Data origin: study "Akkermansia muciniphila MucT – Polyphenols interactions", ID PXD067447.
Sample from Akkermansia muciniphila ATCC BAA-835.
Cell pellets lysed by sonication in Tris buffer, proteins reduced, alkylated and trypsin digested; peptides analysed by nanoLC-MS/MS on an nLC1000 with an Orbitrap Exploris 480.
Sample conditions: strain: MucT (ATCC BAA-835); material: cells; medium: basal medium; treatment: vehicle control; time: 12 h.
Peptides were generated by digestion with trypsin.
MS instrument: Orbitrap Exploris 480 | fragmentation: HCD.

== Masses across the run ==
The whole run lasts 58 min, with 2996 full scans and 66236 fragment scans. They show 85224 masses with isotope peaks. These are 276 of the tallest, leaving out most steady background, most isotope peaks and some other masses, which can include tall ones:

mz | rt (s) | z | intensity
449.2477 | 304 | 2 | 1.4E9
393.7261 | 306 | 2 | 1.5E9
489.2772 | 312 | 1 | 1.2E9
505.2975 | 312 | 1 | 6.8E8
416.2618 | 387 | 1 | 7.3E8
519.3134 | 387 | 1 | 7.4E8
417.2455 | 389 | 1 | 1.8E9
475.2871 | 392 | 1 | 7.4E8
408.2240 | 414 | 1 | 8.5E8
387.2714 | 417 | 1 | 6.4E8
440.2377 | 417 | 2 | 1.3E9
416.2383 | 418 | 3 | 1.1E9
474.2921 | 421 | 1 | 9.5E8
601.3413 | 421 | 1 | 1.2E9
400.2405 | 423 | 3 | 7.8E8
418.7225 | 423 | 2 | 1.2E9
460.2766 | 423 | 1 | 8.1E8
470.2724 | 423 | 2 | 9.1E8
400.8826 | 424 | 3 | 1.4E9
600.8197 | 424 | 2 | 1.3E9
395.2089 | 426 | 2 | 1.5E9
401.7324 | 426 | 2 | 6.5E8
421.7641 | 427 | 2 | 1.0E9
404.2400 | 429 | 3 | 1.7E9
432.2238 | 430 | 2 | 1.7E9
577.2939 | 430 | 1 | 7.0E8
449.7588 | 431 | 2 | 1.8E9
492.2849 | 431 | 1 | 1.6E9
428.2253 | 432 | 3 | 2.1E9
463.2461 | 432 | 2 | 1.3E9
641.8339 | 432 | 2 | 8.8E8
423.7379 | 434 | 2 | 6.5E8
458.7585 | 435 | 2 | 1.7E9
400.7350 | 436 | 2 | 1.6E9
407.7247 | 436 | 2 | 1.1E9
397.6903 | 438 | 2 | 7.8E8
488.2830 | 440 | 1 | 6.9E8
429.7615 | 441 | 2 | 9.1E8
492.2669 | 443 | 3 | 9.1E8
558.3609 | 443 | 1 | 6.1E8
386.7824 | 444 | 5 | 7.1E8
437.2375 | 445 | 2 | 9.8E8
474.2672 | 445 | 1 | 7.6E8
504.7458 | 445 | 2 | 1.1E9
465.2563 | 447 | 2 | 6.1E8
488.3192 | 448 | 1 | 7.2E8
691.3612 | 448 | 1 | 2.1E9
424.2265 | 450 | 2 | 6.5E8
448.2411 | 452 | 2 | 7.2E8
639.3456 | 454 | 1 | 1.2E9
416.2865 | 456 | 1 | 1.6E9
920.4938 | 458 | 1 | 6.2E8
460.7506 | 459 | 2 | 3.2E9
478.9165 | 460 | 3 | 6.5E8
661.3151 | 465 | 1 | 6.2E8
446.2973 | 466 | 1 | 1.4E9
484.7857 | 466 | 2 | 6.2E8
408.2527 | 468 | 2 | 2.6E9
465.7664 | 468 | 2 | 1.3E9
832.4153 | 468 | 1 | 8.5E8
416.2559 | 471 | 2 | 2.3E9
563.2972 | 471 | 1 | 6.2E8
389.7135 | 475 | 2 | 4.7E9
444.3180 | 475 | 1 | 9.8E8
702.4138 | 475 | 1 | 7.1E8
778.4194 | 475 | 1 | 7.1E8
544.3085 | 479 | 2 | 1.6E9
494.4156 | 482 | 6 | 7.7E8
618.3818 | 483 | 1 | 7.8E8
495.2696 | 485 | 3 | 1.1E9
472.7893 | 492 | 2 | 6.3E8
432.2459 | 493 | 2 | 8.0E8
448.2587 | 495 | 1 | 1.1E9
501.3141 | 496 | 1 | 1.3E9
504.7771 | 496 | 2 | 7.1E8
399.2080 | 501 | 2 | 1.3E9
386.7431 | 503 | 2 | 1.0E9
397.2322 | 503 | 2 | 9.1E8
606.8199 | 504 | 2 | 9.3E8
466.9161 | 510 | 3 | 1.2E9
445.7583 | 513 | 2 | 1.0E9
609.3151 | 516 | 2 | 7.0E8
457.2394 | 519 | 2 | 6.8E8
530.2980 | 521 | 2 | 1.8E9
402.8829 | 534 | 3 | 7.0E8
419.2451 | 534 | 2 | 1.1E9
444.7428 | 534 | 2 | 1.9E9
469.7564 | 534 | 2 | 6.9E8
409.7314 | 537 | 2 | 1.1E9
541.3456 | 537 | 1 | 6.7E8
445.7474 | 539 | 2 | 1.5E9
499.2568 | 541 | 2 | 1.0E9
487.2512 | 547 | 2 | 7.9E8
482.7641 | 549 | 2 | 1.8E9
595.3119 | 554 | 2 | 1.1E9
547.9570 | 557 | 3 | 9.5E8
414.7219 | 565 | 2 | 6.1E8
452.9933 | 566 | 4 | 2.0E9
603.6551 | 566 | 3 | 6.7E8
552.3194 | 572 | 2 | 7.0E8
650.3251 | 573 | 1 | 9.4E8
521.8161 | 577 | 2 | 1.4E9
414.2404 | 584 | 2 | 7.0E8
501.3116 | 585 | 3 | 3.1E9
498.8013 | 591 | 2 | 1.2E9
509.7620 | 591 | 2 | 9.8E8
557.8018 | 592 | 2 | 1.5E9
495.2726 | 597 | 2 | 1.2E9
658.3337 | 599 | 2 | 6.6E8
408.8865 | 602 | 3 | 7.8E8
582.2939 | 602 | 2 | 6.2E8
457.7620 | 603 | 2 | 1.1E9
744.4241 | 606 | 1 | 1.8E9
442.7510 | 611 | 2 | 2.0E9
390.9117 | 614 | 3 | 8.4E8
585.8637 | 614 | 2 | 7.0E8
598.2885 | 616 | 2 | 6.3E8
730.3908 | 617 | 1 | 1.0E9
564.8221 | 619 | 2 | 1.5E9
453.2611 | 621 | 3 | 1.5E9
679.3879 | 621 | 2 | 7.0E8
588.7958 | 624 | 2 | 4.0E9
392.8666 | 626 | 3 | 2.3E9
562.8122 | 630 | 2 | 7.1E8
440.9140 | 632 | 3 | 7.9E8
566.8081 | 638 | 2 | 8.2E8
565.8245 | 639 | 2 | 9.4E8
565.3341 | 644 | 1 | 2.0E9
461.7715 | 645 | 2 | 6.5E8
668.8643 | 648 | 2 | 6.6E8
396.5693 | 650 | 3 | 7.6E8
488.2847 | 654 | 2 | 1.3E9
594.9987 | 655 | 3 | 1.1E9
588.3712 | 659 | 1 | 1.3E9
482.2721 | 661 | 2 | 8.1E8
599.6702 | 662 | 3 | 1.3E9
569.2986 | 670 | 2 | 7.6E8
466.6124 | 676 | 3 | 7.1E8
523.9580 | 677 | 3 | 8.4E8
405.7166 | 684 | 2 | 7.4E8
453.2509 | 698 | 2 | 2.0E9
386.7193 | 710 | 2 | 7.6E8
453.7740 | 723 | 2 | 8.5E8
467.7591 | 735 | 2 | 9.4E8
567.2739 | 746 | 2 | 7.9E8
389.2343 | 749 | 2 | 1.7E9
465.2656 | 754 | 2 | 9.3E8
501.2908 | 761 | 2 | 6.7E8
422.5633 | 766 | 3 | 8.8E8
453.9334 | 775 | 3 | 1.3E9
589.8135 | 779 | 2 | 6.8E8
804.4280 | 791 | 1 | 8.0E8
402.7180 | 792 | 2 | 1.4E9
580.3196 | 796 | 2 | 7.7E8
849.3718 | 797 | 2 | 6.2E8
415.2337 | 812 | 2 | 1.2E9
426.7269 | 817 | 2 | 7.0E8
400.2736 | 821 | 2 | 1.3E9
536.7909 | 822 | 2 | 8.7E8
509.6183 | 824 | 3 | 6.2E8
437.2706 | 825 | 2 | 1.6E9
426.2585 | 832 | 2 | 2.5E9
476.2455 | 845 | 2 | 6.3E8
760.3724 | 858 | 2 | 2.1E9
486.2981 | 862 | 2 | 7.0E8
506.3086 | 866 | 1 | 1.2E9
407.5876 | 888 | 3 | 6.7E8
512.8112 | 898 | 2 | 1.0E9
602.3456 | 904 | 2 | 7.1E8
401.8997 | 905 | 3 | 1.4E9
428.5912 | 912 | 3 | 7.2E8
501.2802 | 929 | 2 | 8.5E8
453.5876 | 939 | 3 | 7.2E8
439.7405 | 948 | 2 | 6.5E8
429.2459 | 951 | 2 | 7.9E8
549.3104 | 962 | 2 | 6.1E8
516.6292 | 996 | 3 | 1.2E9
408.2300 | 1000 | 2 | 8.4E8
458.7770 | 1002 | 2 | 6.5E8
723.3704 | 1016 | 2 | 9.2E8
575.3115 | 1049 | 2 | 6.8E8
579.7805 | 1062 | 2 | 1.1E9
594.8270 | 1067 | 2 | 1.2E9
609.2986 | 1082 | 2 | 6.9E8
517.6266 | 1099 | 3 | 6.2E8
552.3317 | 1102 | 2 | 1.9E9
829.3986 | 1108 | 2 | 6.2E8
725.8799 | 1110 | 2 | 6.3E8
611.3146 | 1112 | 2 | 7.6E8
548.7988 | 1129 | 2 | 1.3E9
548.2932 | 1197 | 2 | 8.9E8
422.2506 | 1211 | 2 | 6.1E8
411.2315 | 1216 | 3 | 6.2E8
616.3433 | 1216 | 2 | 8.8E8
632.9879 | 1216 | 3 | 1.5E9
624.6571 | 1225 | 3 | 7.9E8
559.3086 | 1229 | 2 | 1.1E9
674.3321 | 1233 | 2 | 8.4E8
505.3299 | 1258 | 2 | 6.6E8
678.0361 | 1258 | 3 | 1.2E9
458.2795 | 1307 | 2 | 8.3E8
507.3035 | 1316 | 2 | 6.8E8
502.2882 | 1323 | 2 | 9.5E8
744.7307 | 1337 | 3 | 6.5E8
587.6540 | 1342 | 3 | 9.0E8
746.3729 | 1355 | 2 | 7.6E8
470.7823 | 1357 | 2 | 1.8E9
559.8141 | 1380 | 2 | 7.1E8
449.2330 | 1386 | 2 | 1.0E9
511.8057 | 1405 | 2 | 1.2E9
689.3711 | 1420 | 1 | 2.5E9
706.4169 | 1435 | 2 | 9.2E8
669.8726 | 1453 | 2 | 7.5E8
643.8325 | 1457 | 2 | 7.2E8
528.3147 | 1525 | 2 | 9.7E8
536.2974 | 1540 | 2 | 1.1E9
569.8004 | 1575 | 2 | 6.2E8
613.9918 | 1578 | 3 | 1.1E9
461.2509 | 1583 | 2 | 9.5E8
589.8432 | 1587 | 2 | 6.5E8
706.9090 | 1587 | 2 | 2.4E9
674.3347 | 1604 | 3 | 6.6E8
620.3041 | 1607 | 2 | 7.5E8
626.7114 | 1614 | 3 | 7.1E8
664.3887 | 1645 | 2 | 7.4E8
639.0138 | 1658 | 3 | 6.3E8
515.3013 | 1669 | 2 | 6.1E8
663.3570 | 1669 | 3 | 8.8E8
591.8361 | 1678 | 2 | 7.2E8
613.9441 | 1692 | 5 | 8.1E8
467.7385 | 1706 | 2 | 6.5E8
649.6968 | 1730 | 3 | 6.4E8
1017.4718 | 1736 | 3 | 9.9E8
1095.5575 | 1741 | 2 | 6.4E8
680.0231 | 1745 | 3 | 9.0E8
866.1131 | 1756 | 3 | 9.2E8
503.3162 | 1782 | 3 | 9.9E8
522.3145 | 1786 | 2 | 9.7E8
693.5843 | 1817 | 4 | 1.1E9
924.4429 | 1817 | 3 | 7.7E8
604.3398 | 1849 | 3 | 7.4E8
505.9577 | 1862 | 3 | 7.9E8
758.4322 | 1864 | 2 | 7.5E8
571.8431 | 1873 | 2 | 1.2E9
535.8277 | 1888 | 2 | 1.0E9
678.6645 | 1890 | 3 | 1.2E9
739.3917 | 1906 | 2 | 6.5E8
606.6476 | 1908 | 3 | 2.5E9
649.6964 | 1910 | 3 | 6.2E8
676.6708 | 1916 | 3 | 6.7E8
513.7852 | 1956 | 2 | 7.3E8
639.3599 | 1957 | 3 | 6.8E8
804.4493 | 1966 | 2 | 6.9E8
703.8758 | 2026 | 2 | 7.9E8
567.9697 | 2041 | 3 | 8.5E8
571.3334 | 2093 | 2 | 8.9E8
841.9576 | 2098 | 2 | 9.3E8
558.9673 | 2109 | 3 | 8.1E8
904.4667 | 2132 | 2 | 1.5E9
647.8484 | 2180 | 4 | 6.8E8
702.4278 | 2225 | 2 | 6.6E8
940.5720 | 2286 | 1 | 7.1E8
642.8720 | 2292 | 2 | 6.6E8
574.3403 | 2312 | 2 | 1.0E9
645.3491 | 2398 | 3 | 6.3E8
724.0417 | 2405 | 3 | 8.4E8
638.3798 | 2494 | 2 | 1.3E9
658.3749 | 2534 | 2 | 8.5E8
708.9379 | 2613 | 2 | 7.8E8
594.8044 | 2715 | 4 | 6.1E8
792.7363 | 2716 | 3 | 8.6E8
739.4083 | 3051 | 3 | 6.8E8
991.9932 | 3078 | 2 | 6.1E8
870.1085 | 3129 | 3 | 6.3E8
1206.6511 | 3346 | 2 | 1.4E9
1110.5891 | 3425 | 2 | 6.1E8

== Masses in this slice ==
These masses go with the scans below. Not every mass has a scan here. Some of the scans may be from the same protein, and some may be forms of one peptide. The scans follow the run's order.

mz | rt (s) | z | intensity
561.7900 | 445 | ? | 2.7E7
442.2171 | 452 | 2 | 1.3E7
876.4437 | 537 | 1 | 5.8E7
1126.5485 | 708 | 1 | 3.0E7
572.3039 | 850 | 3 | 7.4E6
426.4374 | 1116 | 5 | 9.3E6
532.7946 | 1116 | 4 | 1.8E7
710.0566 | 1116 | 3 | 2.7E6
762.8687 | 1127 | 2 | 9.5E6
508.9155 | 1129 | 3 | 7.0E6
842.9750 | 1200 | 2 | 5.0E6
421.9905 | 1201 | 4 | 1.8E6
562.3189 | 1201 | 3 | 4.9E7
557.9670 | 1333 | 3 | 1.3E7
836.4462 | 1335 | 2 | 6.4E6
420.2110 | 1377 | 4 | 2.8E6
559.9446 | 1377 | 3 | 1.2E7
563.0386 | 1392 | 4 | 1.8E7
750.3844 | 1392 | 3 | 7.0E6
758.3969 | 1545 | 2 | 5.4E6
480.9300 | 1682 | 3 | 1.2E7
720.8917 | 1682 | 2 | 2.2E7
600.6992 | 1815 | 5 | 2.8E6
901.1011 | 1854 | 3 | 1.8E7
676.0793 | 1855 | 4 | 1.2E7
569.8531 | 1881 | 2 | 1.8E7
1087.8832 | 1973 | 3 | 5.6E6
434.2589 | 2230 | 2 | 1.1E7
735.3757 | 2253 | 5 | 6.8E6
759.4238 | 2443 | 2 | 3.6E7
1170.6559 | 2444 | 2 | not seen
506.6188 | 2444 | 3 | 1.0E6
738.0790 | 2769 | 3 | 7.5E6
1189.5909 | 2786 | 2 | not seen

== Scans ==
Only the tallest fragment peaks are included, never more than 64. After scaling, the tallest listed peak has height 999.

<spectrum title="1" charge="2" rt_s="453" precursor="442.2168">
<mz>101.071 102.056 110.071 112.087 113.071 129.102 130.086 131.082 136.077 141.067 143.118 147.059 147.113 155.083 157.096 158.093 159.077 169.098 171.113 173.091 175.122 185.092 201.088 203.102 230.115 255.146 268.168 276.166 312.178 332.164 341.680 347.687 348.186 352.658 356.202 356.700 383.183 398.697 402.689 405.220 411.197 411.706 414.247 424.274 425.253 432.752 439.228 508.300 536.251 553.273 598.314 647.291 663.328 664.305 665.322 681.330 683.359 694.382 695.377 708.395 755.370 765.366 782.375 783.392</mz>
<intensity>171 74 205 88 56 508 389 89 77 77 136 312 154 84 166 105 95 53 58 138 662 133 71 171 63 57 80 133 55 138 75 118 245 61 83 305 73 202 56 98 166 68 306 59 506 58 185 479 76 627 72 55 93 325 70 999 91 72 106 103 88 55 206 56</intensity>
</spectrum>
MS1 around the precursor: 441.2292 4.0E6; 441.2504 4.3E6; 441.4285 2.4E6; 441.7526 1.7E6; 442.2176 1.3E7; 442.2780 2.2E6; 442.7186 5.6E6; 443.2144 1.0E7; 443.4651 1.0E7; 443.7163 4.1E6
Potential peptides: {"TTQNYTR": "very strong, 99%"}
Interpreted peaks: 101.07 Imm-Q, 112.09 Imm-R-17, 136.08 Imm-Y, 158.09 y1-17, 175.12 y1, 185.09 b2-18, 203.10 b2, 276.17 y2, 332.16 y5-18^2+, 383.18 y6-17^2+, 439.23 y3, 536.25 y4-17, 553.27 y4, 663.33 y5-18, 664.31 y5-17, 681.33 y5, 782.38 y6

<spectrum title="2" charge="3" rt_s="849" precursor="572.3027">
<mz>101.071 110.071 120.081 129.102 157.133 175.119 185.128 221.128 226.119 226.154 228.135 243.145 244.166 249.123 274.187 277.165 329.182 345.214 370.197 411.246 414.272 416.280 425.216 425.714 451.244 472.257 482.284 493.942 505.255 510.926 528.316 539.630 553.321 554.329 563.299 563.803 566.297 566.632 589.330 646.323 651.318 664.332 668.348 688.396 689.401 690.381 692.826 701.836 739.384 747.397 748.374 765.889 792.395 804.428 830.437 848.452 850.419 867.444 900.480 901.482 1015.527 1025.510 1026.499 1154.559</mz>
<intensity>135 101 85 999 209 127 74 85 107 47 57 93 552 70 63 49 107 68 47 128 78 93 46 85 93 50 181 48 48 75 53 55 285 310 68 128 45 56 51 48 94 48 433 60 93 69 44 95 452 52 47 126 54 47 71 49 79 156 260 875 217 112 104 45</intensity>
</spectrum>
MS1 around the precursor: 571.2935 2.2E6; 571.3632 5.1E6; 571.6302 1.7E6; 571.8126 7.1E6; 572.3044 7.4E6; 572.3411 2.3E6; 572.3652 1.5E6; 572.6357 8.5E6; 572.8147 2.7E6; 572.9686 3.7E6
Potential peptides: {"ALKTFEGTQADAAHVR": "very strong, 99%"}
Interpreted peaks: 101.07 Imm-Q, 110.07 Imm-H, 120.08 Imm-F, 157.13 a2, 175.12 y1, 185.13 b2, 221.13 internal TF-28, 249.12 internal TF, 274.19 y2, 277.17 y5^2+, 370.20 y7^2+, 411.25 y3, 414.27 b4, 425.22 y8-18^2+, 425.71 y8-17^2+, 482.28 y4, 510.93 y14^3+, 553.32 y5, 566.30 prec-18^3+, 566.63 prec-17^3+, 651.32 y12^2+, 668.35 y6, 690.38 b6, 701.84 y13^2+, 739.38 y7, 747.40 b7, 765.89 y14^2+, 830.44 b8-18, 848.45 b8, 850.42 y8-17, 867.44 y8, 1025.51 y10, 1154.56 y11

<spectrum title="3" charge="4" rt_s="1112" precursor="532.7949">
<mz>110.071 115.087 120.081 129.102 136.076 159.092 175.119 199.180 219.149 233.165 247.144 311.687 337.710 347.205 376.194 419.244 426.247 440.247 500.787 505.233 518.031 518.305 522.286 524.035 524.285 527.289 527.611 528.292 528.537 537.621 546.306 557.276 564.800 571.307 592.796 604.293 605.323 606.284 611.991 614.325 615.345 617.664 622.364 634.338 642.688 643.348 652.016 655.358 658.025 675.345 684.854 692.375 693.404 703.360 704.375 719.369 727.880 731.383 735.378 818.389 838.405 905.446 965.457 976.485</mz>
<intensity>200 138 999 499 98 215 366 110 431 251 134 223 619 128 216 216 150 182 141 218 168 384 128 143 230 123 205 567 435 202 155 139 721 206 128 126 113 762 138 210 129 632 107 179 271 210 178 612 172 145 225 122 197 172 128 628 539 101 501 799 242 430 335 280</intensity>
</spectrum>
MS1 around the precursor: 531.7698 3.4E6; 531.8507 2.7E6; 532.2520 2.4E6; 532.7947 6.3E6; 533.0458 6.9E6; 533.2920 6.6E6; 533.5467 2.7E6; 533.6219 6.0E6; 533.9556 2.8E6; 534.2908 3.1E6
Potential peptides: {"FLREQGLRPQNDRVMLR": "very strong, 99%"}
Interpreted peaks: 120.08 Imm-F, 175.12 y1, 233.17 a2, 337.71 y5^2+, 419.24 y3, 500.79 b8^2+, 518.31 a4, 528.29 y13^3+, 528.54 prec-17^4+, 537.62 b13^3+, 546.31 b4, 564.80 y9^2+, 571.31 y14^3+, 614.33 b15^3+, 634.34 y10-17^2+, 652.02 b16^3+, 719.37 b12-17^2+, 727.88 b12^2+, 731.38 b6
Apparently also in the isolation window: KTAIAHAWLTEGSGR, 3+, precursor 533.29. Ions: 376.19 y4, 505.23 y5, 606.28 y6, 622.36 b6, 693.40 b7, 905.45 y8, 976.49 y9

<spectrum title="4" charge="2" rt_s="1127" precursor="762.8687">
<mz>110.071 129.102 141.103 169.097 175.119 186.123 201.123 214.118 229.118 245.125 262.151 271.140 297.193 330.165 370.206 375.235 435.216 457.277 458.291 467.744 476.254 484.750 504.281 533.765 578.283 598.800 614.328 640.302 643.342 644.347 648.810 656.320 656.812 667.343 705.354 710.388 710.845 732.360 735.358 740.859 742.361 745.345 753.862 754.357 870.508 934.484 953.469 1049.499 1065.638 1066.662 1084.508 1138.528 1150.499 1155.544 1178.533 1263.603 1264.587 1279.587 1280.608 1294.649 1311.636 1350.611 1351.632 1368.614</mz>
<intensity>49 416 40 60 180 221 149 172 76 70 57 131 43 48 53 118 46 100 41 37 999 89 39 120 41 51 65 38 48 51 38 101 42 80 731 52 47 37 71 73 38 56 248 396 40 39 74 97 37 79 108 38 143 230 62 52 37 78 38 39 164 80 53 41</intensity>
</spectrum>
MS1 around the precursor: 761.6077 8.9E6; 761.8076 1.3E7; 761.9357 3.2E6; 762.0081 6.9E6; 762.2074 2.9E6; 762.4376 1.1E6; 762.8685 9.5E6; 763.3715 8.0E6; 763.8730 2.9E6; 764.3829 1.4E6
Potential peptides: {"DLTEDQRYEISR": "very strong, 99%"}
Interpreted peaks: 175.12 y1, 201.12 a2, 229.12 b2, 245.13 y2-17, 262.15 y2, 330.17 b3, 375.24 y3, 467.74 y7-17^2+, 476.25 y7^2+, 504.28 y4, 533.77 y8^2+, 640.30 y10-17^2+, 648.81 y10^2+, 667.34 y5, 705.35 y11^2+, 753.86 prec-18^2+, 754.36 prec-17^2+, 1049.50 y8-17, 1150.50 b9, 1178.53 y9-17, 1279.59 y10-17, 1350.61 b11
Apparently also in the isolation window: NVGVAMNEFKSNSK, 2+, precursor 762.88. Ions: 214.12 b2, 271.14 b3, 370.21 b4, 435.22 y4, 953.47 y8, 1084.51 y9, 1155.54 y10, 1311.64 y12

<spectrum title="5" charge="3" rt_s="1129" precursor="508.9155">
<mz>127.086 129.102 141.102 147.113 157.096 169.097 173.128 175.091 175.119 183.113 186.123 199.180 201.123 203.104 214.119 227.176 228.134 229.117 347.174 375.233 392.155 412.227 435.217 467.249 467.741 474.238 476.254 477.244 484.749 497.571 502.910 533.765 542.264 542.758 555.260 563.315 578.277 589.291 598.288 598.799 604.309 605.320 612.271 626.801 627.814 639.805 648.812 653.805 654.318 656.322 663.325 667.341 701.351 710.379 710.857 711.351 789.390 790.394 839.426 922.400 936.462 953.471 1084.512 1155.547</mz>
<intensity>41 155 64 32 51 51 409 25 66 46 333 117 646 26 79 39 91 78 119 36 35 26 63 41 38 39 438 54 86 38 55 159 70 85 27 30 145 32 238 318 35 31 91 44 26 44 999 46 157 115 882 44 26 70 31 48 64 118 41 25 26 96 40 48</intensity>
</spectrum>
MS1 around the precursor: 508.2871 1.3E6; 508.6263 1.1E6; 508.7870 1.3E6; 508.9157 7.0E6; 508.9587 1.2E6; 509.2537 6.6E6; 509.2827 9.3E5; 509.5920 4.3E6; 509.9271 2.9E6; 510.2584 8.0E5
Same neutral mass as scan 4, at another charge and at about the same time. The peaks in common include scan 4's b2, y1, y3, y5, y7^2+, y8^2+ and y10^2+.
Potential peptides: {"DLTEDQRYEISR": "very strong, 99%"}
Interpreted peaks: 175.12 y1, 201.12 a2, 229.12 b2, 375.23 y3, 412.23 y6^2+, 467.25 y7-18^2+, 467.74 y7-17^2+, 476.25 y7^2+, 502.91 prec-18^3+, 533.77 y8^2+, 598.29 y9^2+, 639.81 y10-18^2+, 648.81 y10^2+, 667.34 y5
Apparently also in the isolation window: NVGVAMNEFKSNSK, 3+, precursor 508.92. Ions: 147.11 y1, 214.12 b2, 435.22 y4, 563.32 y5, 710.38 y6, 839.43 y7, 953.47 y8, 1084.51 y9, 1155.55 y10

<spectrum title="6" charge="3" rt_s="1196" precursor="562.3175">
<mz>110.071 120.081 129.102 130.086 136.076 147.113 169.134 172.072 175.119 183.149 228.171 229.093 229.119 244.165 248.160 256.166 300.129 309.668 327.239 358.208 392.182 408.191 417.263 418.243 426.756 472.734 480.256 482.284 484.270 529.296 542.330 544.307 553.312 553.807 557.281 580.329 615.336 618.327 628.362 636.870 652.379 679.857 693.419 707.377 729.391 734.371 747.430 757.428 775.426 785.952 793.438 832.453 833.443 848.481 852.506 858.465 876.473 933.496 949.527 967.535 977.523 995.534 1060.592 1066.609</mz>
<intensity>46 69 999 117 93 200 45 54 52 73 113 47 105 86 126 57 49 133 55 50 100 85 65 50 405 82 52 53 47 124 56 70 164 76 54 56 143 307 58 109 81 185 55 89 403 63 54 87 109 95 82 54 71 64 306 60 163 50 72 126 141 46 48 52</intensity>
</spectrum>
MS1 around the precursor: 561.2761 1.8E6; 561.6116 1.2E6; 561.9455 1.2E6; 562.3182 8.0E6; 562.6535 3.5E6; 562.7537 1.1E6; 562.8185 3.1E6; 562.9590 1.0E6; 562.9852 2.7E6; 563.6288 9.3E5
Potential peptides: {"VKVEYVDPLRQPNK": "very strong, 99%"}
Interpreted peaks: 129.10 y1-18, 130.09 y1-17, 136.08 Imm-Y, 147.11 y1, 228.17 b2, 327.24 b3, 358.21 y3, 392.18 internal VEY, 418.24 y7-17^2+, 426.76 y7^2+, 484.27 y8^2+, 529.30 y13^3+, 615.34 y10^2+, 679.86 y11^2+, 729.39 y12^2+, 793.44 y13^2+, 833.44 b7, 852.51 y7, 949.53 y8-18, 967.54 y8, 1066.61 y9

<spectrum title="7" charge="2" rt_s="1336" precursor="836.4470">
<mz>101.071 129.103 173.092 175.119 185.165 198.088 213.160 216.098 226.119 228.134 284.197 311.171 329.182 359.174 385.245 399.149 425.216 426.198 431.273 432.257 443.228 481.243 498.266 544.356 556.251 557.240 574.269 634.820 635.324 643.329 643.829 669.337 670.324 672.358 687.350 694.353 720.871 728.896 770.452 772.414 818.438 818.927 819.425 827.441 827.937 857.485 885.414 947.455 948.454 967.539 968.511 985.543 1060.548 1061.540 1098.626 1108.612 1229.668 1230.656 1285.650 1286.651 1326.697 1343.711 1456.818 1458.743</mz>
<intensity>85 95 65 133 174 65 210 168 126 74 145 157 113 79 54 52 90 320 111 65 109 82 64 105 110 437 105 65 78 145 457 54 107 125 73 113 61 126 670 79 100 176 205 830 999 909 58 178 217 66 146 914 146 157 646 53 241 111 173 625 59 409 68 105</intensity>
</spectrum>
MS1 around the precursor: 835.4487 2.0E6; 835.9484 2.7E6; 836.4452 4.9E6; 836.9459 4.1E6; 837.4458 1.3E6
Potential peptides: {"QSINMLQSPEIQKR": "very strong, 99%"}
Interpreted peaks: 101.07 a1, 175.12 y1, 198.09 b2-18, 216.10 b2, 228.13 internal IN, 311.17 b3-18, 329.18 b3, 359.17 internal INM, 425.22 b4-18, 426.20 b4-17, 431.27 y3, 443.23 b4, 544.36 y4, 556.25 b5-18, 557.24 b5-17, 574.27 b5, 669.34 b6-18, 670.32 b6-17, 672.36 y11^2+, 687.35 b6, 728.90 y12^2+, 770.45 y6, 772.41 y13^2+, 827.44 prec-18^2+, 827.94 prec-17^2+, 857.49 y7, 885.41 b8-17, 967.54 y8-18, 968.51 y8-17, 985.54 y8, 1098.63 y9, 1229.67 y10, 1343.71 y11

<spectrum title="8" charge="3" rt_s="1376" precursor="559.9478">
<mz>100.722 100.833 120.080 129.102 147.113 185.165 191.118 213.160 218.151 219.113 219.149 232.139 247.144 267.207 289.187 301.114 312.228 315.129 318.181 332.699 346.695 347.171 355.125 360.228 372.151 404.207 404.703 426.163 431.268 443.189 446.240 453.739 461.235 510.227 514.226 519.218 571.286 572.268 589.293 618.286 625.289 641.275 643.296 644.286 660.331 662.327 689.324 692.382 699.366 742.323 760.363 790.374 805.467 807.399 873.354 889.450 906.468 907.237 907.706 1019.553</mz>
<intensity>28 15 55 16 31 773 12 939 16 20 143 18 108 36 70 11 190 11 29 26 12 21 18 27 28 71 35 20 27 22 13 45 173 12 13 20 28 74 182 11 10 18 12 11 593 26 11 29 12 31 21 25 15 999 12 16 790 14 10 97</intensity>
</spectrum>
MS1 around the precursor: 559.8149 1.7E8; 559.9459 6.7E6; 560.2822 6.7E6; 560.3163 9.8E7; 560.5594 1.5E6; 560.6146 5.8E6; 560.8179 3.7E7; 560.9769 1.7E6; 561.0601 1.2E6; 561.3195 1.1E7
Potential peptides: {"IRHEGVLMTMYDGR": "strong, 90%"}
Interpreted peaks: 232.14 y2, 346.70 b6^2+, 347.17 y3, 510.23 y4, 641.28 y5, 692.38 b6, 742.32 y6, 805.47 b7, 873.35 y7, 1019.55 b9-18
Apparently also in the isolation window: VLVFAQGDAAK, 2+, precursor 559.81. Ions: 147.11 y1, 213.16 b2, 218.15 y2, 289.19 y3, 312.23 b3, 461.24 y5, 589.29 y6, 660.33 y7, 807.40 y8, 906.47 y9

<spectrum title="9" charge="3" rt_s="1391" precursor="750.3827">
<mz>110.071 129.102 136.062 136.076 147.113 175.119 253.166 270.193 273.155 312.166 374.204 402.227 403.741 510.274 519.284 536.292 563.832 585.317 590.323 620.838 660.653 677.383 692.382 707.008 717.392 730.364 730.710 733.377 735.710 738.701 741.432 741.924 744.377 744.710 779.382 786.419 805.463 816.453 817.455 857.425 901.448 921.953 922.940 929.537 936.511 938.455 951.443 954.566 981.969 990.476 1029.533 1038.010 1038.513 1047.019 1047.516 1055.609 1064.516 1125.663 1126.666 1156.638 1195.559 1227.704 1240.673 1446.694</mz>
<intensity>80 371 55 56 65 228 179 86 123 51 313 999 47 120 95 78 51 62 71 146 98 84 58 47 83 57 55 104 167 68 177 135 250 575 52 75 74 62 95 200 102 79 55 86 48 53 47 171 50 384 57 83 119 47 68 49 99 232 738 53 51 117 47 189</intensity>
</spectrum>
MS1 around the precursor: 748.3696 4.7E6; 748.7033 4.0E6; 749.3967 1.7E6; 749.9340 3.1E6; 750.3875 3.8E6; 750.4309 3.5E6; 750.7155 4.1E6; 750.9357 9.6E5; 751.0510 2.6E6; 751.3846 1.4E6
Potential peptides: {"IRHEGVLMTMYDGRTNLSR": "very strong, 99%"}
Interpreted peaks: 110.07 Imm-H, 136.08 Imm-Y, 175.12 y1, 253.17 b2-17, 270.19 b2, 402.23 y7^2+, 510.27 b9-18^2+, 519.28 b9^2+, 536.29 b4, 590.32 y5, 660.65 y17^3+, 692.38 b6, 744.38 prec-18^3+, 744.71 prec-17^3+, 779.38 y13^2+, 786.42 y7-17, 805.46 b7, 857.43 y15^2+, 901.45 y8-17, 921.95 y16^2+, 936.51 b8, 981.97 y17-17^2+, 990.48 y17^2+, 1038.01 b18^2+, 1038.51 b18^2+ M+1, 1064.52 y9-17, 1195.56 y10-17, 1446.69 b12

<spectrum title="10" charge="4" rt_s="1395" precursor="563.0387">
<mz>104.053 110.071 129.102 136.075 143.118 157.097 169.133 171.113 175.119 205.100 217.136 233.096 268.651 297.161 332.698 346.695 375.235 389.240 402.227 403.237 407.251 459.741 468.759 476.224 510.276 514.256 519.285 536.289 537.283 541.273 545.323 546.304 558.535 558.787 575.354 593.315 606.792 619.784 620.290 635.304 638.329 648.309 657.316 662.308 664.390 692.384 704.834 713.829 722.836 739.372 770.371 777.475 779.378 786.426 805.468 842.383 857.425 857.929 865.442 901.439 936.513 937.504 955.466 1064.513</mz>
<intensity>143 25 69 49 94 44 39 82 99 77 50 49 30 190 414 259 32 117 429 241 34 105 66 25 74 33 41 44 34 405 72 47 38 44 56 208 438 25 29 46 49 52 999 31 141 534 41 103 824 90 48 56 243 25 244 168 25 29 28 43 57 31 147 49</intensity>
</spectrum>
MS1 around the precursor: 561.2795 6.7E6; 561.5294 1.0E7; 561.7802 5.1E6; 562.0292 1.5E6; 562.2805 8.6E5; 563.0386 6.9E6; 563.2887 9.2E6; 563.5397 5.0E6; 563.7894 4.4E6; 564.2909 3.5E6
Same neutral mass as scan 9, in a different charge state and at about the same time. The peaks in common include scan 9's b6, b7, b8, b9^2+, y1, y7^2+, y13^2+ and y15^2+.
Potential peptides: {"IRHEGVLMTMYDGRTNLSR": "very strong, 99%"}
Interpreted peaks: 104.05 Imm-M, 110.07 Imm-H, 129.10 internal GV-28, 136.08 Imm-Y, 157.10 internal GV, 175.12 y1, 205.10 internal MT-28, 233.10 internal MT, 268.65 b4^2+, 297.16 b5^2+, 346.70 b6^2+, 375.24 y3, 389.24 b3-18, 402.23 y7^2+, 403.24 b7^2+, 407.25 b3, 459.74 y8^2+, 468.76 b8^2+, 510.28 b9-18^2+, 519.29 b9^2+, 536.29 b4, 541.27 y9^2+, 558.54 prec-18^4+, 558.79 prec-18^4+ M+1, 593.32 b5, 606.79 y10^2+, 648.31 y11-18^2+, 657.32 y11^2+, 664.39 a6, 692.38 b6, 713.83 y12-18^2+, 722.84 y12^2+, 770.37 y13-18^2+, 777.48 a7, 779.38 y13^2+, 786.43 y7-17, 805.47 b7, 857.43 y15^2+, 857.93 y15^2+ M+1, 936.51 b8, 1064.51 y9-17

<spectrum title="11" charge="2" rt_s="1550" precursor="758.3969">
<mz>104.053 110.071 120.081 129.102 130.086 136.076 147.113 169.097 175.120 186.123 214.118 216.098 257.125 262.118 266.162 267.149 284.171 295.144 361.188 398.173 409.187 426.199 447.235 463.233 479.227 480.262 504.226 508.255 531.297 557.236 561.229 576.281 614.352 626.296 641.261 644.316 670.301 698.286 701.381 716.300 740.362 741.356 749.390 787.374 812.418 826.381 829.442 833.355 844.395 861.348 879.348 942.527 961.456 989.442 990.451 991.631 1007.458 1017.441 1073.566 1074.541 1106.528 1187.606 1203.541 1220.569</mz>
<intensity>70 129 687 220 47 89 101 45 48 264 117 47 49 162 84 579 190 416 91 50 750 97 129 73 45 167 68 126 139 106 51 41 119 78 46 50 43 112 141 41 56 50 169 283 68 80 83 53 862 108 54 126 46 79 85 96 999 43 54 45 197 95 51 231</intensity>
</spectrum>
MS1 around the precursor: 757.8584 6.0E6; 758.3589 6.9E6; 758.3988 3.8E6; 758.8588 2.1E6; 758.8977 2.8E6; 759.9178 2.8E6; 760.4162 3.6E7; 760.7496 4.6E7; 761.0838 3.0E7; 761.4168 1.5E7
Relative to scan 7, the neutral mass is about 156.10 Da lighter. Recurring here: that scan's b2. Shifted by that mass: scan 7's y6 to 614.35 (y5 here), y7 to 701.38 (y6 here), y8 to 829.44 (y7 here), y9 to 942.53 (y8 here), y10 to 1073.57 (y9 here).
Potential peptides: {"QSINMLQSPEIQK": "strong, 90%"}
Interpreted peaks: 104.05 Imm-M, 129.10 y1-18, 130.09 y1-17, 147.11 y1, 216.10 b2, 426.20 b4-17, 557.24 b5-17, 614.35 y5, 701.38 y6, 749.39 prec-18^2+, 812.42 y7-17, 829.44 y7, 942.53 y8, 1073.57 y9, 1187.61 y10
Apparently also in the isolation window: FFNVYGPNEYHK, 2+, precursor 757.86. Ions: 284.17 y2, 295.14 b2, 409.19 b3, 447.24 y3, 508.26 b4, 576.28 y4, 787.37 y6, 844.40 y7, 1007.46 y8, 1106.53 y9, 1220.57 y10

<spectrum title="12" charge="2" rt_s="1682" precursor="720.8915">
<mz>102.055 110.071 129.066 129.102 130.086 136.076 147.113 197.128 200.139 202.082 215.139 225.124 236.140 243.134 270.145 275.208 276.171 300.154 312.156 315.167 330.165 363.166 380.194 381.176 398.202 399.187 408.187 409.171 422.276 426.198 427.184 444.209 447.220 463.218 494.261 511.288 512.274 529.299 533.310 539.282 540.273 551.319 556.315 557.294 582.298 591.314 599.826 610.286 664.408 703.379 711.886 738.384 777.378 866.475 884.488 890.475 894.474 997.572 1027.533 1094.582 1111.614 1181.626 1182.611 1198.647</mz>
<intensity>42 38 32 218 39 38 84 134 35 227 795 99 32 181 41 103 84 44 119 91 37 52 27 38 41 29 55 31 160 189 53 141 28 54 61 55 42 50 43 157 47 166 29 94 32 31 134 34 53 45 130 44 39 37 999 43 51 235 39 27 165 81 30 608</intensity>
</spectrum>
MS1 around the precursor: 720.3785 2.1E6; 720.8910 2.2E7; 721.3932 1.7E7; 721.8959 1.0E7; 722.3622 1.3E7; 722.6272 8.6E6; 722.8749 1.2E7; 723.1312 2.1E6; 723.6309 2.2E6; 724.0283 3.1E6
Potential peptides: {"EISNIYGIEFKK": "very strong, 99%"}
Interpreted peaks: 102.06 a1, 129.10 y1-18, 130.09 y1-17, 136.08 Imm-Y, 147.11 y1, 202.08 internal SN, 215.14 a2, 225.12 b2-18, 243.13 b2, 275.21 y2, 276.17 internal FK, 300.15 internal GIE, 312.16 b3-18, 315.17 internal ISN, 330.17 b3, 422.28 y3, 426.20 b4-18, 427.18 b4-17, 444.21 b4, 463.22 internal YGIE, 529.30 a5, 533.31 y4-18, 539.28 b5-18, 551.32 y4, 556.32 y9^2+, 557.29 b5, 591.31 y10-17^2+, 599.83 y10^2+, 664.41 y5, 711.89 prec-18^2+, 777.38 b7, 866.48 y7-18, 884.49 y7, 997.57 y8, 1094.58 y9-17, 1111.61 y9, 1181.63 y10-17, 1198.65 y10

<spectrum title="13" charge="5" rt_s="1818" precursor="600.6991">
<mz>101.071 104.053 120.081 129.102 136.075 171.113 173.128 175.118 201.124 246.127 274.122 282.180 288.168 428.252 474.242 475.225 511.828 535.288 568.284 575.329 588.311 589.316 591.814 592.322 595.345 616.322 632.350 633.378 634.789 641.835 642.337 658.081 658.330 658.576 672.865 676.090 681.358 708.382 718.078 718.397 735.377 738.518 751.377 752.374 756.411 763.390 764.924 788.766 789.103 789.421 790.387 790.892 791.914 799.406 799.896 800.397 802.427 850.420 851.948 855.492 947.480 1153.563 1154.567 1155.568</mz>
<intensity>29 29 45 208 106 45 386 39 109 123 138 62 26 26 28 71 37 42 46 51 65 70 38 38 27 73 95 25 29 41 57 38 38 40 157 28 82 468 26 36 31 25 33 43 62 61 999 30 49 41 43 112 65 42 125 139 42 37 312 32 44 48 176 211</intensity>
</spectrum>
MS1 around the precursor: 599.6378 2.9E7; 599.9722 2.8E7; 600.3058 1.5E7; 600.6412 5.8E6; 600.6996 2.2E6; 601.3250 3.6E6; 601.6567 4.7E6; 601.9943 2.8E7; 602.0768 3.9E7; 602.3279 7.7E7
Potential peptides: {"LGEAPSFGHTIFEHDPSGAAADAYLKAAR": "weak, 60%", "none of these": "weak, 40%"}
Interpreted peaks: 120.08 Imm-F, 136.08 Imm-Y, 171.11 b2, 175.12 y1, 589.32 y12^2+, 681.36 y14^2+
Apparently also in the isolation window: TVEWKPTGFYLNGER, 3+, precursor 599.64. Ions: 201.12 b2, 475.23 y4, 588.31 y5, 751.38 y6, 1153.56 y10

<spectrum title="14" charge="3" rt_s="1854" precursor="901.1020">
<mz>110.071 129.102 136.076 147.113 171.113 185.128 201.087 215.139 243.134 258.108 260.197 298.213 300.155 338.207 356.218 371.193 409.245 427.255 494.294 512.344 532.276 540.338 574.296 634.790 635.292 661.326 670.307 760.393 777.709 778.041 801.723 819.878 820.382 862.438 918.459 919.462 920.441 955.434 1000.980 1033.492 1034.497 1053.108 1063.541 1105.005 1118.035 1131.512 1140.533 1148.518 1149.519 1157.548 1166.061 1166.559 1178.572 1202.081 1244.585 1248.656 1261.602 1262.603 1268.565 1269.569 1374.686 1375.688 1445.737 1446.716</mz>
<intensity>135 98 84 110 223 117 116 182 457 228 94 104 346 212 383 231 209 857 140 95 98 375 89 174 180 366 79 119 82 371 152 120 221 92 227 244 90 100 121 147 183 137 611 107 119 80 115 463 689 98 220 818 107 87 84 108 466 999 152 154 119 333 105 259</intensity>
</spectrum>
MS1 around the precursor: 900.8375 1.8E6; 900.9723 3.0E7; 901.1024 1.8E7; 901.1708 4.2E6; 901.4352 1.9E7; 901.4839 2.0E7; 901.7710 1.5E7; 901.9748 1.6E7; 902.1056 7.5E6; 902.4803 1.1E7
Potential peptides: {"LGEAPSFGHTIFEHDPSGAAADAYLK": "strong, 90%"}
Interpreted peaks: 110.07 Imm-H, 129.10 y1-18, 136.08 Imm-Y, 147.11 y1, 171.11 b2, 260.20 y2, 300.16 b3, 371.19 b4, 494.29 y4, 532.28 y11^2+, 819.88 b15^2+, 820.38 b15^2+ M+1, 862.44 y9-17, 1063.54 y11, 1157.55 y22-17^2+, 1166.06 y22^2+, 1178.57 y12
Apparently also in the isolation window: ELIAIIDDGTVSNNQAK, 2+, precursor 900.97. Ions: 243.13 b2, 356.22 b3, 427.26 b4, 540.34 b5, 574.30 y5, 661.33 y6, 760.39 y7, 918.46 y9, 1033.49 y10, 1148.52 y11, 1261.60 y12, 1374.69 y13

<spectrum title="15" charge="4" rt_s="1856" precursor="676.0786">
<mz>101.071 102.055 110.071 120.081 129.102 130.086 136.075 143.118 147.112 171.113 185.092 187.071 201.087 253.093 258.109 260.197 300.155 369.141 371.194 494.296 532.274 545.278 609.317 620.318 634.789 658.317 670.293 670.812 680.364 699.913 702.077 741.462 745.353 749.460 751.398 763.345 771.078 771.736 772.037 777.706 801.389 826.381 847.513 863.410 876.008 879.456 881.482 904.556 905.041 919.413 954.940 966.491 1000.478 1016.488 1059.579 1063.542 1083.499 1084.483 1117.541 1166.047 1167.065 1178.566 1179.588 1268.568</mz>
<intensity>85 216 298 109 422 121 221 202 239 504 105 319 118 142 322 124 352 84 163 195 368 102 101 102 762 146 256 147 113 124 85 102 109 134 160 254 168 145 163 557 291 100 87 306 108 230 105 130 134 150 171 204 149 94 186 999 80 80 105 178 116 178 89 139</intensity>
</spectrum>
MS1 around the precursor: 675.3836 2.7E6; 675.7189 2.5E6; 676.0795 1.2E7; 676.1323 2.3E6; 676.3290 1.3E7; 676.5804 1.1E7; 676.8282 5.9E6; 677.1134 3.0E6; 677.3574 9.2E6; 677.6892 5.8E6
The same neutral mass as scan 14, in a different charge state and at about the same time. Shared peaks include scan 14's b4, y1, y2, y4, y11, y11^2+, y12 and y22^2+.
Potential peptides: {"LGEAPSFGHTIFEHDPSGAAADAYLK": "very strong, 99%"}
Interpreted peaks: 102.06 Imm-E, 110.07 Imm-H, 120.08 Imm-F, 129.10 y1-18, 130.09 y1-17, 136.08 Imm-Y, 143.12 a2, 147.11 y1, 171.11 b2, 185.09 internal PS, 187.07 internal GE, 201.09 internal EA, 253.09 internal HD, 258.11 internal GEA, 260.20 y2, 300.16 b3, 371.19 b4, 494.30 y4, 532.27 y11^2+, 609.32 y5, 620.32 b12-18^2+, 658.32 y13^2+, 680.36 y6, 745.35 y21^3+, 751.40 y7, 777.71 y22^3+, 801.39 y23^3+, 863.41 y25^3+, 879.46 y9, 966.49 y10, 1000.48 y19^2+, 1063.54 y11, 1166.05 y22^2+, 1178.57 y12

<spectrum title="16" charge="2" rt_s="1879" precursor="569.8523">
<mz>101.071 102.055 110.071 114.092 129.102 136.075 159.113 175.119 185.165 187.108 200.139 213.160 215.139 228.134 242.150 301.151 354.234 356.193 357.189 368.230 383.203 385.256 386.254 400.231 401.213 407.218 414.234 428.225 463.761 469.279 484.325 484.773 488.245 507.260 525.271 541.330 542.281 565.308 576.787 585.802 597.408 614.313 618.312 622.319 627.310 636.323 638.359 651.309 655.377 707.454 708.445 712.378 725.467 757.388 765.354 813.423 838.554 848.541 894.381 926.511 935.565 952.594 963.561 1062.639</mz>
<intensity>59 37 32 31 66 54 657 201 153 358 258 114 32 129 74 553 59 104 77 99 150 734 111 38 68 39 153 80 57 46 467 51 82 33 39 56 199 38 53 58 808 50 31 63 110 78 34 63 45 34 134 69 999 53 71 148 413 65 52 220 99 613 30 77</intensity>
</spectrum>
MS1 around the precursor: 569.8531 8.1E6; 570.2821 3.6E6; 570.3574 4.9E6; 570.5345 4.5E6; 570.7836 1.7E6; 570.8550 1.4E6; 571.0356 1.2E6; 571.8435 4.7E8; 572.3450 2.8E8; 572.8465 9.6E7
Potential peptides: {"SVNLQLVPIR": "very strong, 99%"}
Interpreted peaks: 101.07 Imm-Q, 159.11 a2, 175.12 y1, 185.17 internal LV-28, 187.11 b2, 200.14 internal NL-28, 213.16 internal LV, 228.13 internal NL, 242.15 internal LQ, 301.15 b3, 356.19 internal NLQ, 368.23 y3-17, 385.26 y3, 414.23 b4, 469.28 internal NLQL, 484.33 y4, 525.27 b5-17, 597.41 y5, 655.38 b6, 708.45 y6-17, 725.47 y6, 838.55 y7, 935.57 y8-17, 952.59 y8
Apparently also in the isolation window: RRDGLDAAIDSTLENYSPER, 4+, precursor 570.28. Ions: 401.21 y3, 488.25 y4, 651.31 y5, 765.35 y6

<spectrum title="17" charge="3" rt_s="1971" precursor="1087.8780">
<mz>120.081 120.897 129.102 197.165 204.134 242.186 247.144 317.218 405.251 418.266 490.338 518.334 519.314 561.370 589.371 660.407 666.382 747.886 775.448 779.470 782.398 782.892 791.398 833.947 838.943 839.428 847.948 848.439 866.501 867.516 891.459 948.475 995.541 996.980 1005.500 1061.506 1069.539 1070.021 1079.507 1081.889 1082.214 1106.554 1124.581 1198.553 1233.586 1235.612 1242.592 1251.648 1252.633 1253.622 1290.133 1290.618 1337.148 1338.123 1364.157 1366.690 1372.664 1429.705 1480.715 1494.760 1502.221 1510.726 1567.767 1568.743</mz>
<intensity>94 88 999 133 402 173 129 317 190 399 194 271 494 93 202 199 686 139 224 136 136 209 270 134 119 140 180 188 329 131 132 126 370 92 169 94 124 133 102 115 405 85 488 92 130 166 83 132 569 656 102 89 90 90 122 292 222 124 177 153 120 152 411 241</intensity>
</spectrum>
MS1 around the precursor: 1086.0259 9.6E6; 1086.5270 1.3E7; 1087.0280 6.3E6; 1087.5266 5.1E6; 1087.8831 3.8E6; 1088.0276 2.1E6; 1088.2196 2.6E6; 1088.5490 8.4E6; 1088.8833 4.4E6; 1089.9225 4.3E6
Potential peptides: {"KIYIAADKSNFNESLSNNQEESIFTTLGK": "very strong, 99%"}
Interpreted peaks: 120.08 Imm-F, 129.10 y1-18, 204.13 y2, 242.19 b2, 317.22 y3, 405.25 b3, 418.27 y4, 490.34 a4, 518.33 b4, 519.31 y5, 589.37 b5, 660.41 b6, 666.38 y6, 747.89 b13^2+, 775.45 b7, 779.47 y7, 782.40 b14-18^2+, 782.89 b14-17^2+, 791.40 b14^2+, 838.94 b15-18^2+, 839.43 b15-17^2+, 847.95 b15^2+, 866.50 y8, 891.46 b16^2+, 948.48 b17^2+, 995.54 y9, 996.98 b18-17^2+, 1005.50 b18^2+, 1069.54 b19^2+, 1079.51 y19^2+, 1081.89 prec-18^3+, 1082.21 prec-17^3+, 1124.58 y10, 1233.59 b22-17^2+, 1235.61 y11-17, 1252.63 y11, 1290.13 b23-17^2+, 1337.15 y24^2+, 1364.16 y25-17^2+, 1366.69 y12, 1372.66 y25^2+, 1480.72 y13, 1494.76 b13, 1502.22 y27-17^2+, 1510.73 y27^2+, 1567.77 y14

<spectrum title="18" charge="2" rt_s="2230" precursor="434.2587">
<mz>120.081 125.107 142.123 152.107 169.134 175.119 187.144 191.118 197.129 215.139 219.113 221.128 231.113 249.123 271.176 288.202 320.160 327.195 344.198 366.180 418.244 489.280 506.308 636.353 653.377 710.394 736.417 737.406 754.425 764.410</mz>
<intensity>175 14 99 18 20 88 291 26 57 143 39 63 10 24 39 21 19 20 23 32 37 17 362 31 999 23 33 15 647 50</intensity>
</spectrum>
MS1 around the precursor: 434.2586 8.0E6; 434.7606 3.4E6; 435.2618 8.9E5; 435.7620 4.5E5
Potential peptides: {"ITFAFLR": "very strong, 99%"}
Interpreted peaks: 120.08 Imm-F, 175.12 y1, 187.14 a2, 191.12 internal FA-28, 197.13 b2-18, 215.14 b2, 219.11 internal FA, 221.13 internal TF-28, 231.11 internal TF-18, 249.12 internal TF, 271.18 y2-17, 288.20 y2, 320.16 internal TFA, 327.20 y5^2+, 344.20 b3-18, 366.18 internal FAF, 418.24 y3-17, 489.28 y4-17, 506.31 y4, 636.35 y5-17, 653.38 y5, 736.42 y6-18, 754.43 y6

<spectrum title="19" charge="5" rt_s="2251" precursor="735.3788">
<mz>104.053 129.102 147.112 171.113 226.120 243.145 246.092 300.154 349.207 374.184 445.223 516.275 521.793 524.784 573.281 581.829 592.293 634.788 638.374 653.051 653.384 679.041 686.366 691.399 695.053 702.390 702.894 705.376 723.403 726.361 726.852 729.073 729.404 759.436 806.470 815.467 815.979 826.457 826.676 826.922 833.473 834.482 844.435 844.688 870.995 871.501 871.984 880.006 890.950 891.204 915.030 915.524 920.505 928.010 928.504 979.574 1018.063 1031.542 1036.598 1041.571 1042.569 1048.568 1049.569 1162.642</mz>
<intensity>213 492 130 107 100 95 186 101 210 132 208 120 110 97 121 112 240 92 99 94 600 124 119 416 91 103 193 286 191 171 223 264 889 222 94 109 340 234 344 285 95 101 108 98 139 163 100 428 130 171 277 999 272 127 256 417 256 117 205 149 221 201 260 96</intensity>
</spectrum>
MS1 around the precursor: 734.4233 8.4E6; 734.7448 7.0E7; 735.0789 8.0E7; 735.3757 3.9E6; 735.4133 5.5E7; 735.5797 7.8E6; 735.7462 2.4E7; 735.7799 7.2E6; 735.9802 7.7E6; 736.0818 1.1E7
Relative to scan 15, this peptide measures about 971.57 Da heavier. The peaks in common include scan 15's b2 and b3. Moved by the same mass, divided by the ion's charge: that scan's y11^2+ to 1018.06 (y19^2+ here).
Potential peptides: {"LGEAPSFGHTIFEHDPSGAAADAYLKAAREFIKR": "weak, 60%", "none of these": "weak, 40%"}
Interpreted peaks: 171.11 b2, 300.15 b3, 679.04 y19^3+, 826.46 y14^2+, 1018.06 y19^2+
Apparently also in the isolation window: MNKAQLIELIQSKLGADTTK, 3+, precursor 734.75. Ions: 147.11 y1, 246.09 b2, 349.21 y3, 374.18 b3, 445.22 b4, 573.28 b5, 592.29 y6, 686.37 b6, 705.38 y7, 833.47 y8, 920.51 y9, 1041.57 b9, 1048.57 y10

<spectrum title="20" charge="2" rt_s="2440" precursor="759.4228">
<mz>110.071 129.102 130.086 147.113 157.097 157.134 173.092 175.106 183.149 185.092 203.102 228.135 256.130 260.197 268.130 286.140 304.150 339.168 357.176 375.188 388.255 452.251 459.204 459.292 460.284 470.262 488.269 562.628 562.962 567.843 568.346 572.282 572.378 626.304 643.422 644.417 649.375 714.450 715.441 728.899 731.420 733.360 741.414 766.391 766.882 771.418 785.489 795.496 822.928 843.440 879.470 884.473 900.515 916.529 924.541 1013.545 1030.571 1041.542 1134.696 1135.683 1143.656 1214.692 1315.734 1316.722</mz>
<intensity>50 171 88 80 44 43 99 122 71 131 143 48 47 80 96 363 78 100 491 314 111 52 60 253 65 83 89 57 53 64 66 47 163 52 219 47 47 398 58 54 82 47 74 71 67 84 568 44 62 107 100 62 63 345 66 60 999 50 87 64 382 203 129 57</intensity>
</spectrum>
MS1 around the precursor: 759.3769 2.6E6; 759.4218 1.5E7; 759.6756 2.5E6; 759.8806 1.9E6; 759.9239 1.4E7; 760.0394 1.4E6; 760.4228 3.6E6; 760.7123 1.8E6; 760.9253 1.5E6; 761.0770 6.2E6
Potential peptides: {"TTTAINMAAALAQLK": "very strong, 99%"}
Interpreted peaks: 129.10 y1-18, 130.09 y1-17, 147.11 y1, 173.09 internal TA, 175.11 a2, 185.09 b2-18, 203.10 b2, 228.14 internal IN, 260.20 y2, 286.14 b3-18, 304.15 b3, 357.18 b4-18, 375.19 b4, 388.26 y3, 459.29 y4, 470.26 b5-18, 488.27 b5, 572.38 y5, 714.45 y7, 733.36 b7, 785.49 y8, 916.53 y9, 1013.55 y10-17, 1030.57 y10, 1041.54 b11-18, 1143.66 y11, 1214.69 y12, 1315.73 y13

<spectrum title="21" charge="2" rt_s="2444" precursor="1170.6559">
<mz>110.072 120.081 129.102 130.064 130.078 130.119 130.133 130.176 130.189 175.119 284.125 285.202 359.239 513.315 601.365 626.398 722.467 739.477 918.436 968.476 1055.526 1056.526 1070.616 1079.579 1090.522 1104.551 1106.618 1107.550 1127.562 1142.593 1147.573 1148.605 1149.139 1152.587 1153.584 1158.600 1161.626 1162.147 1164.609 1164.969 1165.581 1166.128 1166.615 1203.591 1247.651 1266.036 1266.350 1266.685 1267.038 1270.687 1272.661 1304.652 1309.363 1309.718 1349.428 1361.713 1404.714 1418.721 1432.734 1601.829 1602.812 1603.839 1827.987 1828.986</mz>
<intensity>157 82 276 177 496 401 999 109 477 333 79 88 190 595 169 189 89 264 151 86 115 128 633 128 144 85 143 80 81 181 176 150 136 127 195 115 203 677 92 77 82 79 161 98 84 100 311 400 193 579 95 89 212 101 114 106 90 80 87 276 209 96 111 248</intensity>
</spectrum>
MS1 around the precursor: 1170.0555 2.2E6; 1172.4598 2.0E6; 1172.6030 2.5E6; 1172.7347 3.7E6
Potential peptides: {"KRLDIIPSTMDLAGVEIELAR": "strong, 90%"}
Interpreted peaks: 175.12 y1, 285.20 b2, 359.24 y3, 513.32 b4, 601.37 y5, 626.40 b5, 722.47 b6-17, 739.48 b6, 1070.62 y10, 1106.62 y20^2+, 1161.63 prec-18^2+, 1162.15 prec-17^2+, 1270.69 b11, 1601.83 y15, 1827.99 y17

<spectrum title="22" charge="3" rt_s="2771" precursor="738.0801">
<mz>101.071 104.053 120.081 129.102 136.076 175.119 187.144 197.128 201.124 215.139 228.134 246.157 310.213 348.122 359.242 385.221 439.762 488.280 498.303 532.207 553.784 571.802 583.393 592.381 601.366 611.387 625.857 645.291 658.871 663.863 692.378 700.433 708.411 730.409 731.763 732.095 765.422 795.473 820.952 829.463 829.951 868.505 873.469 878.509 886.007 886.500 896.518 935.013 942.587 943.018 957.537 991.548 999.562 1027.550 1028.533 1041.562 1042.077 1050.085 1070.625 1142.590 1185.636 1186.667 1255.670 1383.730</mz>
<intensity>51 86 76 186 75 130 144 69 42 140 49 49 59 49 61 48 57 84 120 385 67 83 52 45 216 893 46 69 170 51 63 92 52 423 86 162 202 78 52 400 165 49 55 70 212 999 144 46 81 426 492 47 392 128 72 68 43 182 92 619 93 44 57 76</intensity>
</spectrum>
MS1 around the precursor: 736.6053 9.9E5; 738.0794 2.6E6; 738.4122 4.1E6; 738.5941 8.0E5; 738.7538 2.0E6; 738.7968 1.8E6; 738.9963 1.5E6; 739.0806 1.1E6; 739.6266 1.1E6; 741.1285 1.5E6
Compared with scan 21, this peptide measures about 128.08 Da lighter. The peaks in common include that scan's y1, y3, y5 and y10. Shifted by that mass: that scan's b6 to 611.39 (b5 here), b11 to 1142.59 (b10 here).
Potential peptides: {"RLDIIPSTMDLAGVEIELAR": "strong, 90%"}
Interpreted peaks: 104.05 Imm-M, 175.12 y1, 228.13 internal AGV, 246.16 y2, 348.12 internal TMD, 359.24 y3, 385.22 b3, 439.76 b8-18^2+, 488.28 y4, 498.30 b4, 532.21 internal PSTMD, 571.80 b10^2+, 583.39 a5, 601.37 y5, 611.39 b5, 645.29 internal PSTMDL, 663.86 b12^2+, 692.38 b13^2+, 730.41 y6, 795.47 b7, 878.51 b8-18, 886.50 y8, 896.52 b8, 957.54 y9, 999.56 a9, 1027.55 b9, 1070.63 y10, 1142.59 b10, 1185.64 y11, 1255.67 b11, 1383.73 b13

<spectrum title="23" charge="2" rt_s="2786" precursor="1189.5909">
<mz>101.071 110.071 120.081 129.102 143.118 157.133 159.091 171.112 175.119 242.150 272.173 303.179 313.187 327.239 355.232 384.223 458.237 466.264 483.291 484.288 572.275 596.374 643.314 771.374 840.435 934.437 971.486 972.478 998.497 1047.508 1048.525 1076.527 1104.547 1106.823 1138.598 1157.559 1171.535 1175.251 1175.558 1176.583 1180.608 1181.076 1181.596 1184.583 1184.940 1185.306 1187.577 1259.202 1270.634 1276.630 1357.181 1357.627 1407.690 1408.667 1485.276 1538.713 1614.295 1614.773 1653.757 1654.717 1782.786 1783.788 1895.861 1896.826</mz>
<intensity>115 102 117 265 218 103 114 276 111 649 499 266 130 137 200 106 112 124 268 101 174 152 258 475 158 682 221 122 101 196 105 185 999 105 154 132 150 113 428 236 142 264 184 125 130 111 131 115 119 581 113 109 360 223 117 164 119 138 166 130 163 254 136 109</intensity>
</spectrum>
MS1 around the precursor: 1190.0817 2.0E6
Potential peptides: {"AVALQIEDMMTAGIYGAANGEPR": "strong, 90%"}
Interpreted peaks: 101.07 Imm-Q, 143.12 a2, 171.11 b2, 175.12 y1, 242.15 b3, 272.17 y2, 313.19 internal ALQ, 327.24 a4, 355.23 b4, 458.24 y4, 466.26 b5-17, 483.29 b5, 572.28 y5, 596.37 b6, 643.31 y6, 771.37 y8, 840.44 b8, 934.44 y9, 971.49 b9, 1047.51 y10, 1104.55 y11, 1157.56 y12-18, 1175.56 y12, 1181.08 prec-17^2+, 1276.63 y13, 1407.69 y14, 1538.71 y15, 1653.76 y16, 1782.79 y17, 1783.79 y17 M+1, 1895.86 y18

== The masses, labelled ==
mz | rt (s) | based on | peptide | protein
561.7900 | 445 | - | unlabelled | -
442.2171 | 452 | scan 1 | TTQNYTR | DUF7088 domain-containing protein (B2UL63)
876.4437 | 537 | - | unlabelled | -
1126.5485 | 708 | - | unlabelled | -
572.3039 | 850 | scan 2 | ALKTFEGTQADAAHVR | DUF7088 domain-containing protein (B2UL63)
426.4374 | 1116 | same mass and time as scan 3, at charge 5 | FLREQGLRPQNDRVMLR | DUF7088 domain-containing protein (B2UL63)
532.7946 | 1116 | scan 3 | FLREQGLRPQNDRVMLR | DUF7088 domain-containing protein (B2UL63)
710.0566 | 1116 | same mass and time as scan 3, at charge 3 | FLREQGLRPQNDRVMLR | DUF7088 domain-containing protein (B2UL63)
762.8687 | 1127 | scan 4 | DLTEDQRYEISR | DUF7088 domain-containing protein (B2UL63)
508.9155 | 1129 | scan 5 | DLTEDQRYEISR | DUF7088 domain-containing protein (B2UL63)
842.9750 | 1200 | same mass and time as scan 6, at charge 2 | VKVEYVDPLRQPNK | DUF7088 domain-containing protein (B2UL63)
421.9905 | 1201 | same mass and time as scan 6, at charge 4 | VKVEYVDPLRQPNK | DUF7088 domain-containing protein (B2UL63)
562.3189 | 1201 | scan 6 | VKVEYVDPLRQPNK | DUF7088 domain-containing protein (B2UL63)
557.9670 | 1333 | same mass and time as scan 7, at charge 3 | QSINMLQSPEIQKR | DUF7088 domain-containing protein (B2UL63)
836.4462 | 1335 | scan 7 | QSINMLQSPEIQKR | DUF7088 domain-containing protein (B2UL63)
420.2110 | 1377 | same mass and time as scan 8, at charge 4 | IRHEGVLMTMYDGR | Cobyrinic acid ac-diamide synthase (B2ULD5)
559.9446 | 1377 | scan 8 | IRHEGVLMTMYDGR | Cobyrinic acid ac-diamide synthase (B2ULD5)
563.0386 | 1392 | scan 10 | IRHEGVLMTMYDGRTNLSR | Cobyrinic acid ac-diamide synthase (B2ULD5)
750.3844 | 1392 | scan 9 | IRHEGVLMTMYDGRTNLSR | Cobyrinic acid ac-diamide synthase (B2ULD5)
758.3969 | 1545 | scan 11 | QSINMLQSPEIQK | DUF7088 domain-containing protein (B2UL63)
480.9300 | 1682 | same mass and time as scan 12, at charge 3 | EISNIYGIEFKK | DUF7088 domain-containing protein (B2UL63)
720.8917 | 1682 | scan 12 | EISNIYGIEFKK | DUF7088 domain-containing protein (B2UL63)
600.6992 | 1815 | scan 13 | LGEAPSFGHTIFEHDPSGAAADAYLKAAR (uncertain) | Cobyrinic acid ac-diamide synthase (B2ULD5), if the peptide is right
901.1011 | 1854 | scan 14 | LGEAPSFGHTIFEHDPSGAAADAYLK | Cobyrinic acid ac-diamide synthase (B2ULD5)
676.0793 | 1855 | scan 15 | LGEAPSFGHTIFEHDPSGAAADAYLK | Cobyrinic acid ac-diamide synthase (B2ULD5)
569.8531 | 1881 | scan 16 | SVNLQLVPIR | DUF7088 domain-containing protein (B2UL63)
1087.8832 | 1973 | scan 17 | KIYIAADKSNFNESLSNNQEESIFTTLGK | DUF7088 domain-containing protein (B2UL63)
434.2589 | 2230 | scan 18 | ITFAFLR | DUF7088 domain-containing protein (B2UL63)
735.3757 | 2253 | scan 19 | LGEAPSFGHTIFEHDPSGAAADAYLKAAREFIKR (uncertain) | Cobyrinic acid ac-diamide synthase (B2ULD5), if the peptide is right
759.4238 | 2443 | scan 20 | TTTAINMAAALAQLK | Cobyrinic acid ac-diamide synthase (B2ULD5)
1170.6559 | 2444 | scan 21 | KRLDIIPSTMDLAGVEIELAR | Cobyrinic acid ac-diamide synthase (B2ULD5)
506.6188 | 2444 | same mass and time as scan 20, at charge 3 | TTTAINMAAALAQLK | Cobyrinic acid ac-diamide synthase (B2ULD5)
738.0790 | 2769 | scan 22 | RLDIIPSTMDLAGVEIELAR | Cobyrinic acid ac-diamide synthase (B2ULD5)
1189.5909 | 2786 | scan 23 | AVALQIEDMMTAGIYGAANGEPR | DUF7088 domain-containing protein (B2UL63)

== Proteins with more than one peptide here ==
- Scans 1, 2, 3, 4, 5, 6, 7, 11, 12, 16, 17, 18 and 23: 12 peptides of DUF7088 domain-containing protein (Amuc_0005, B2UL63). These scans cover residues 54-79, 85-98, 114-127, 130-141, 155-170, 191-242, 246-255 and 314-330 of its 523 residues.
- Scans 8, 9, 10, 14, 15, 20, 21 and 22: 6 peptides of Cobyrinic acid ac-diamide synthase (Amuc_0079, B2ULD5). These scans cover residues 16-30, 78-98, 177-195 and 220-245 of its 256 residues. Scans 13 and 19 may belong here too.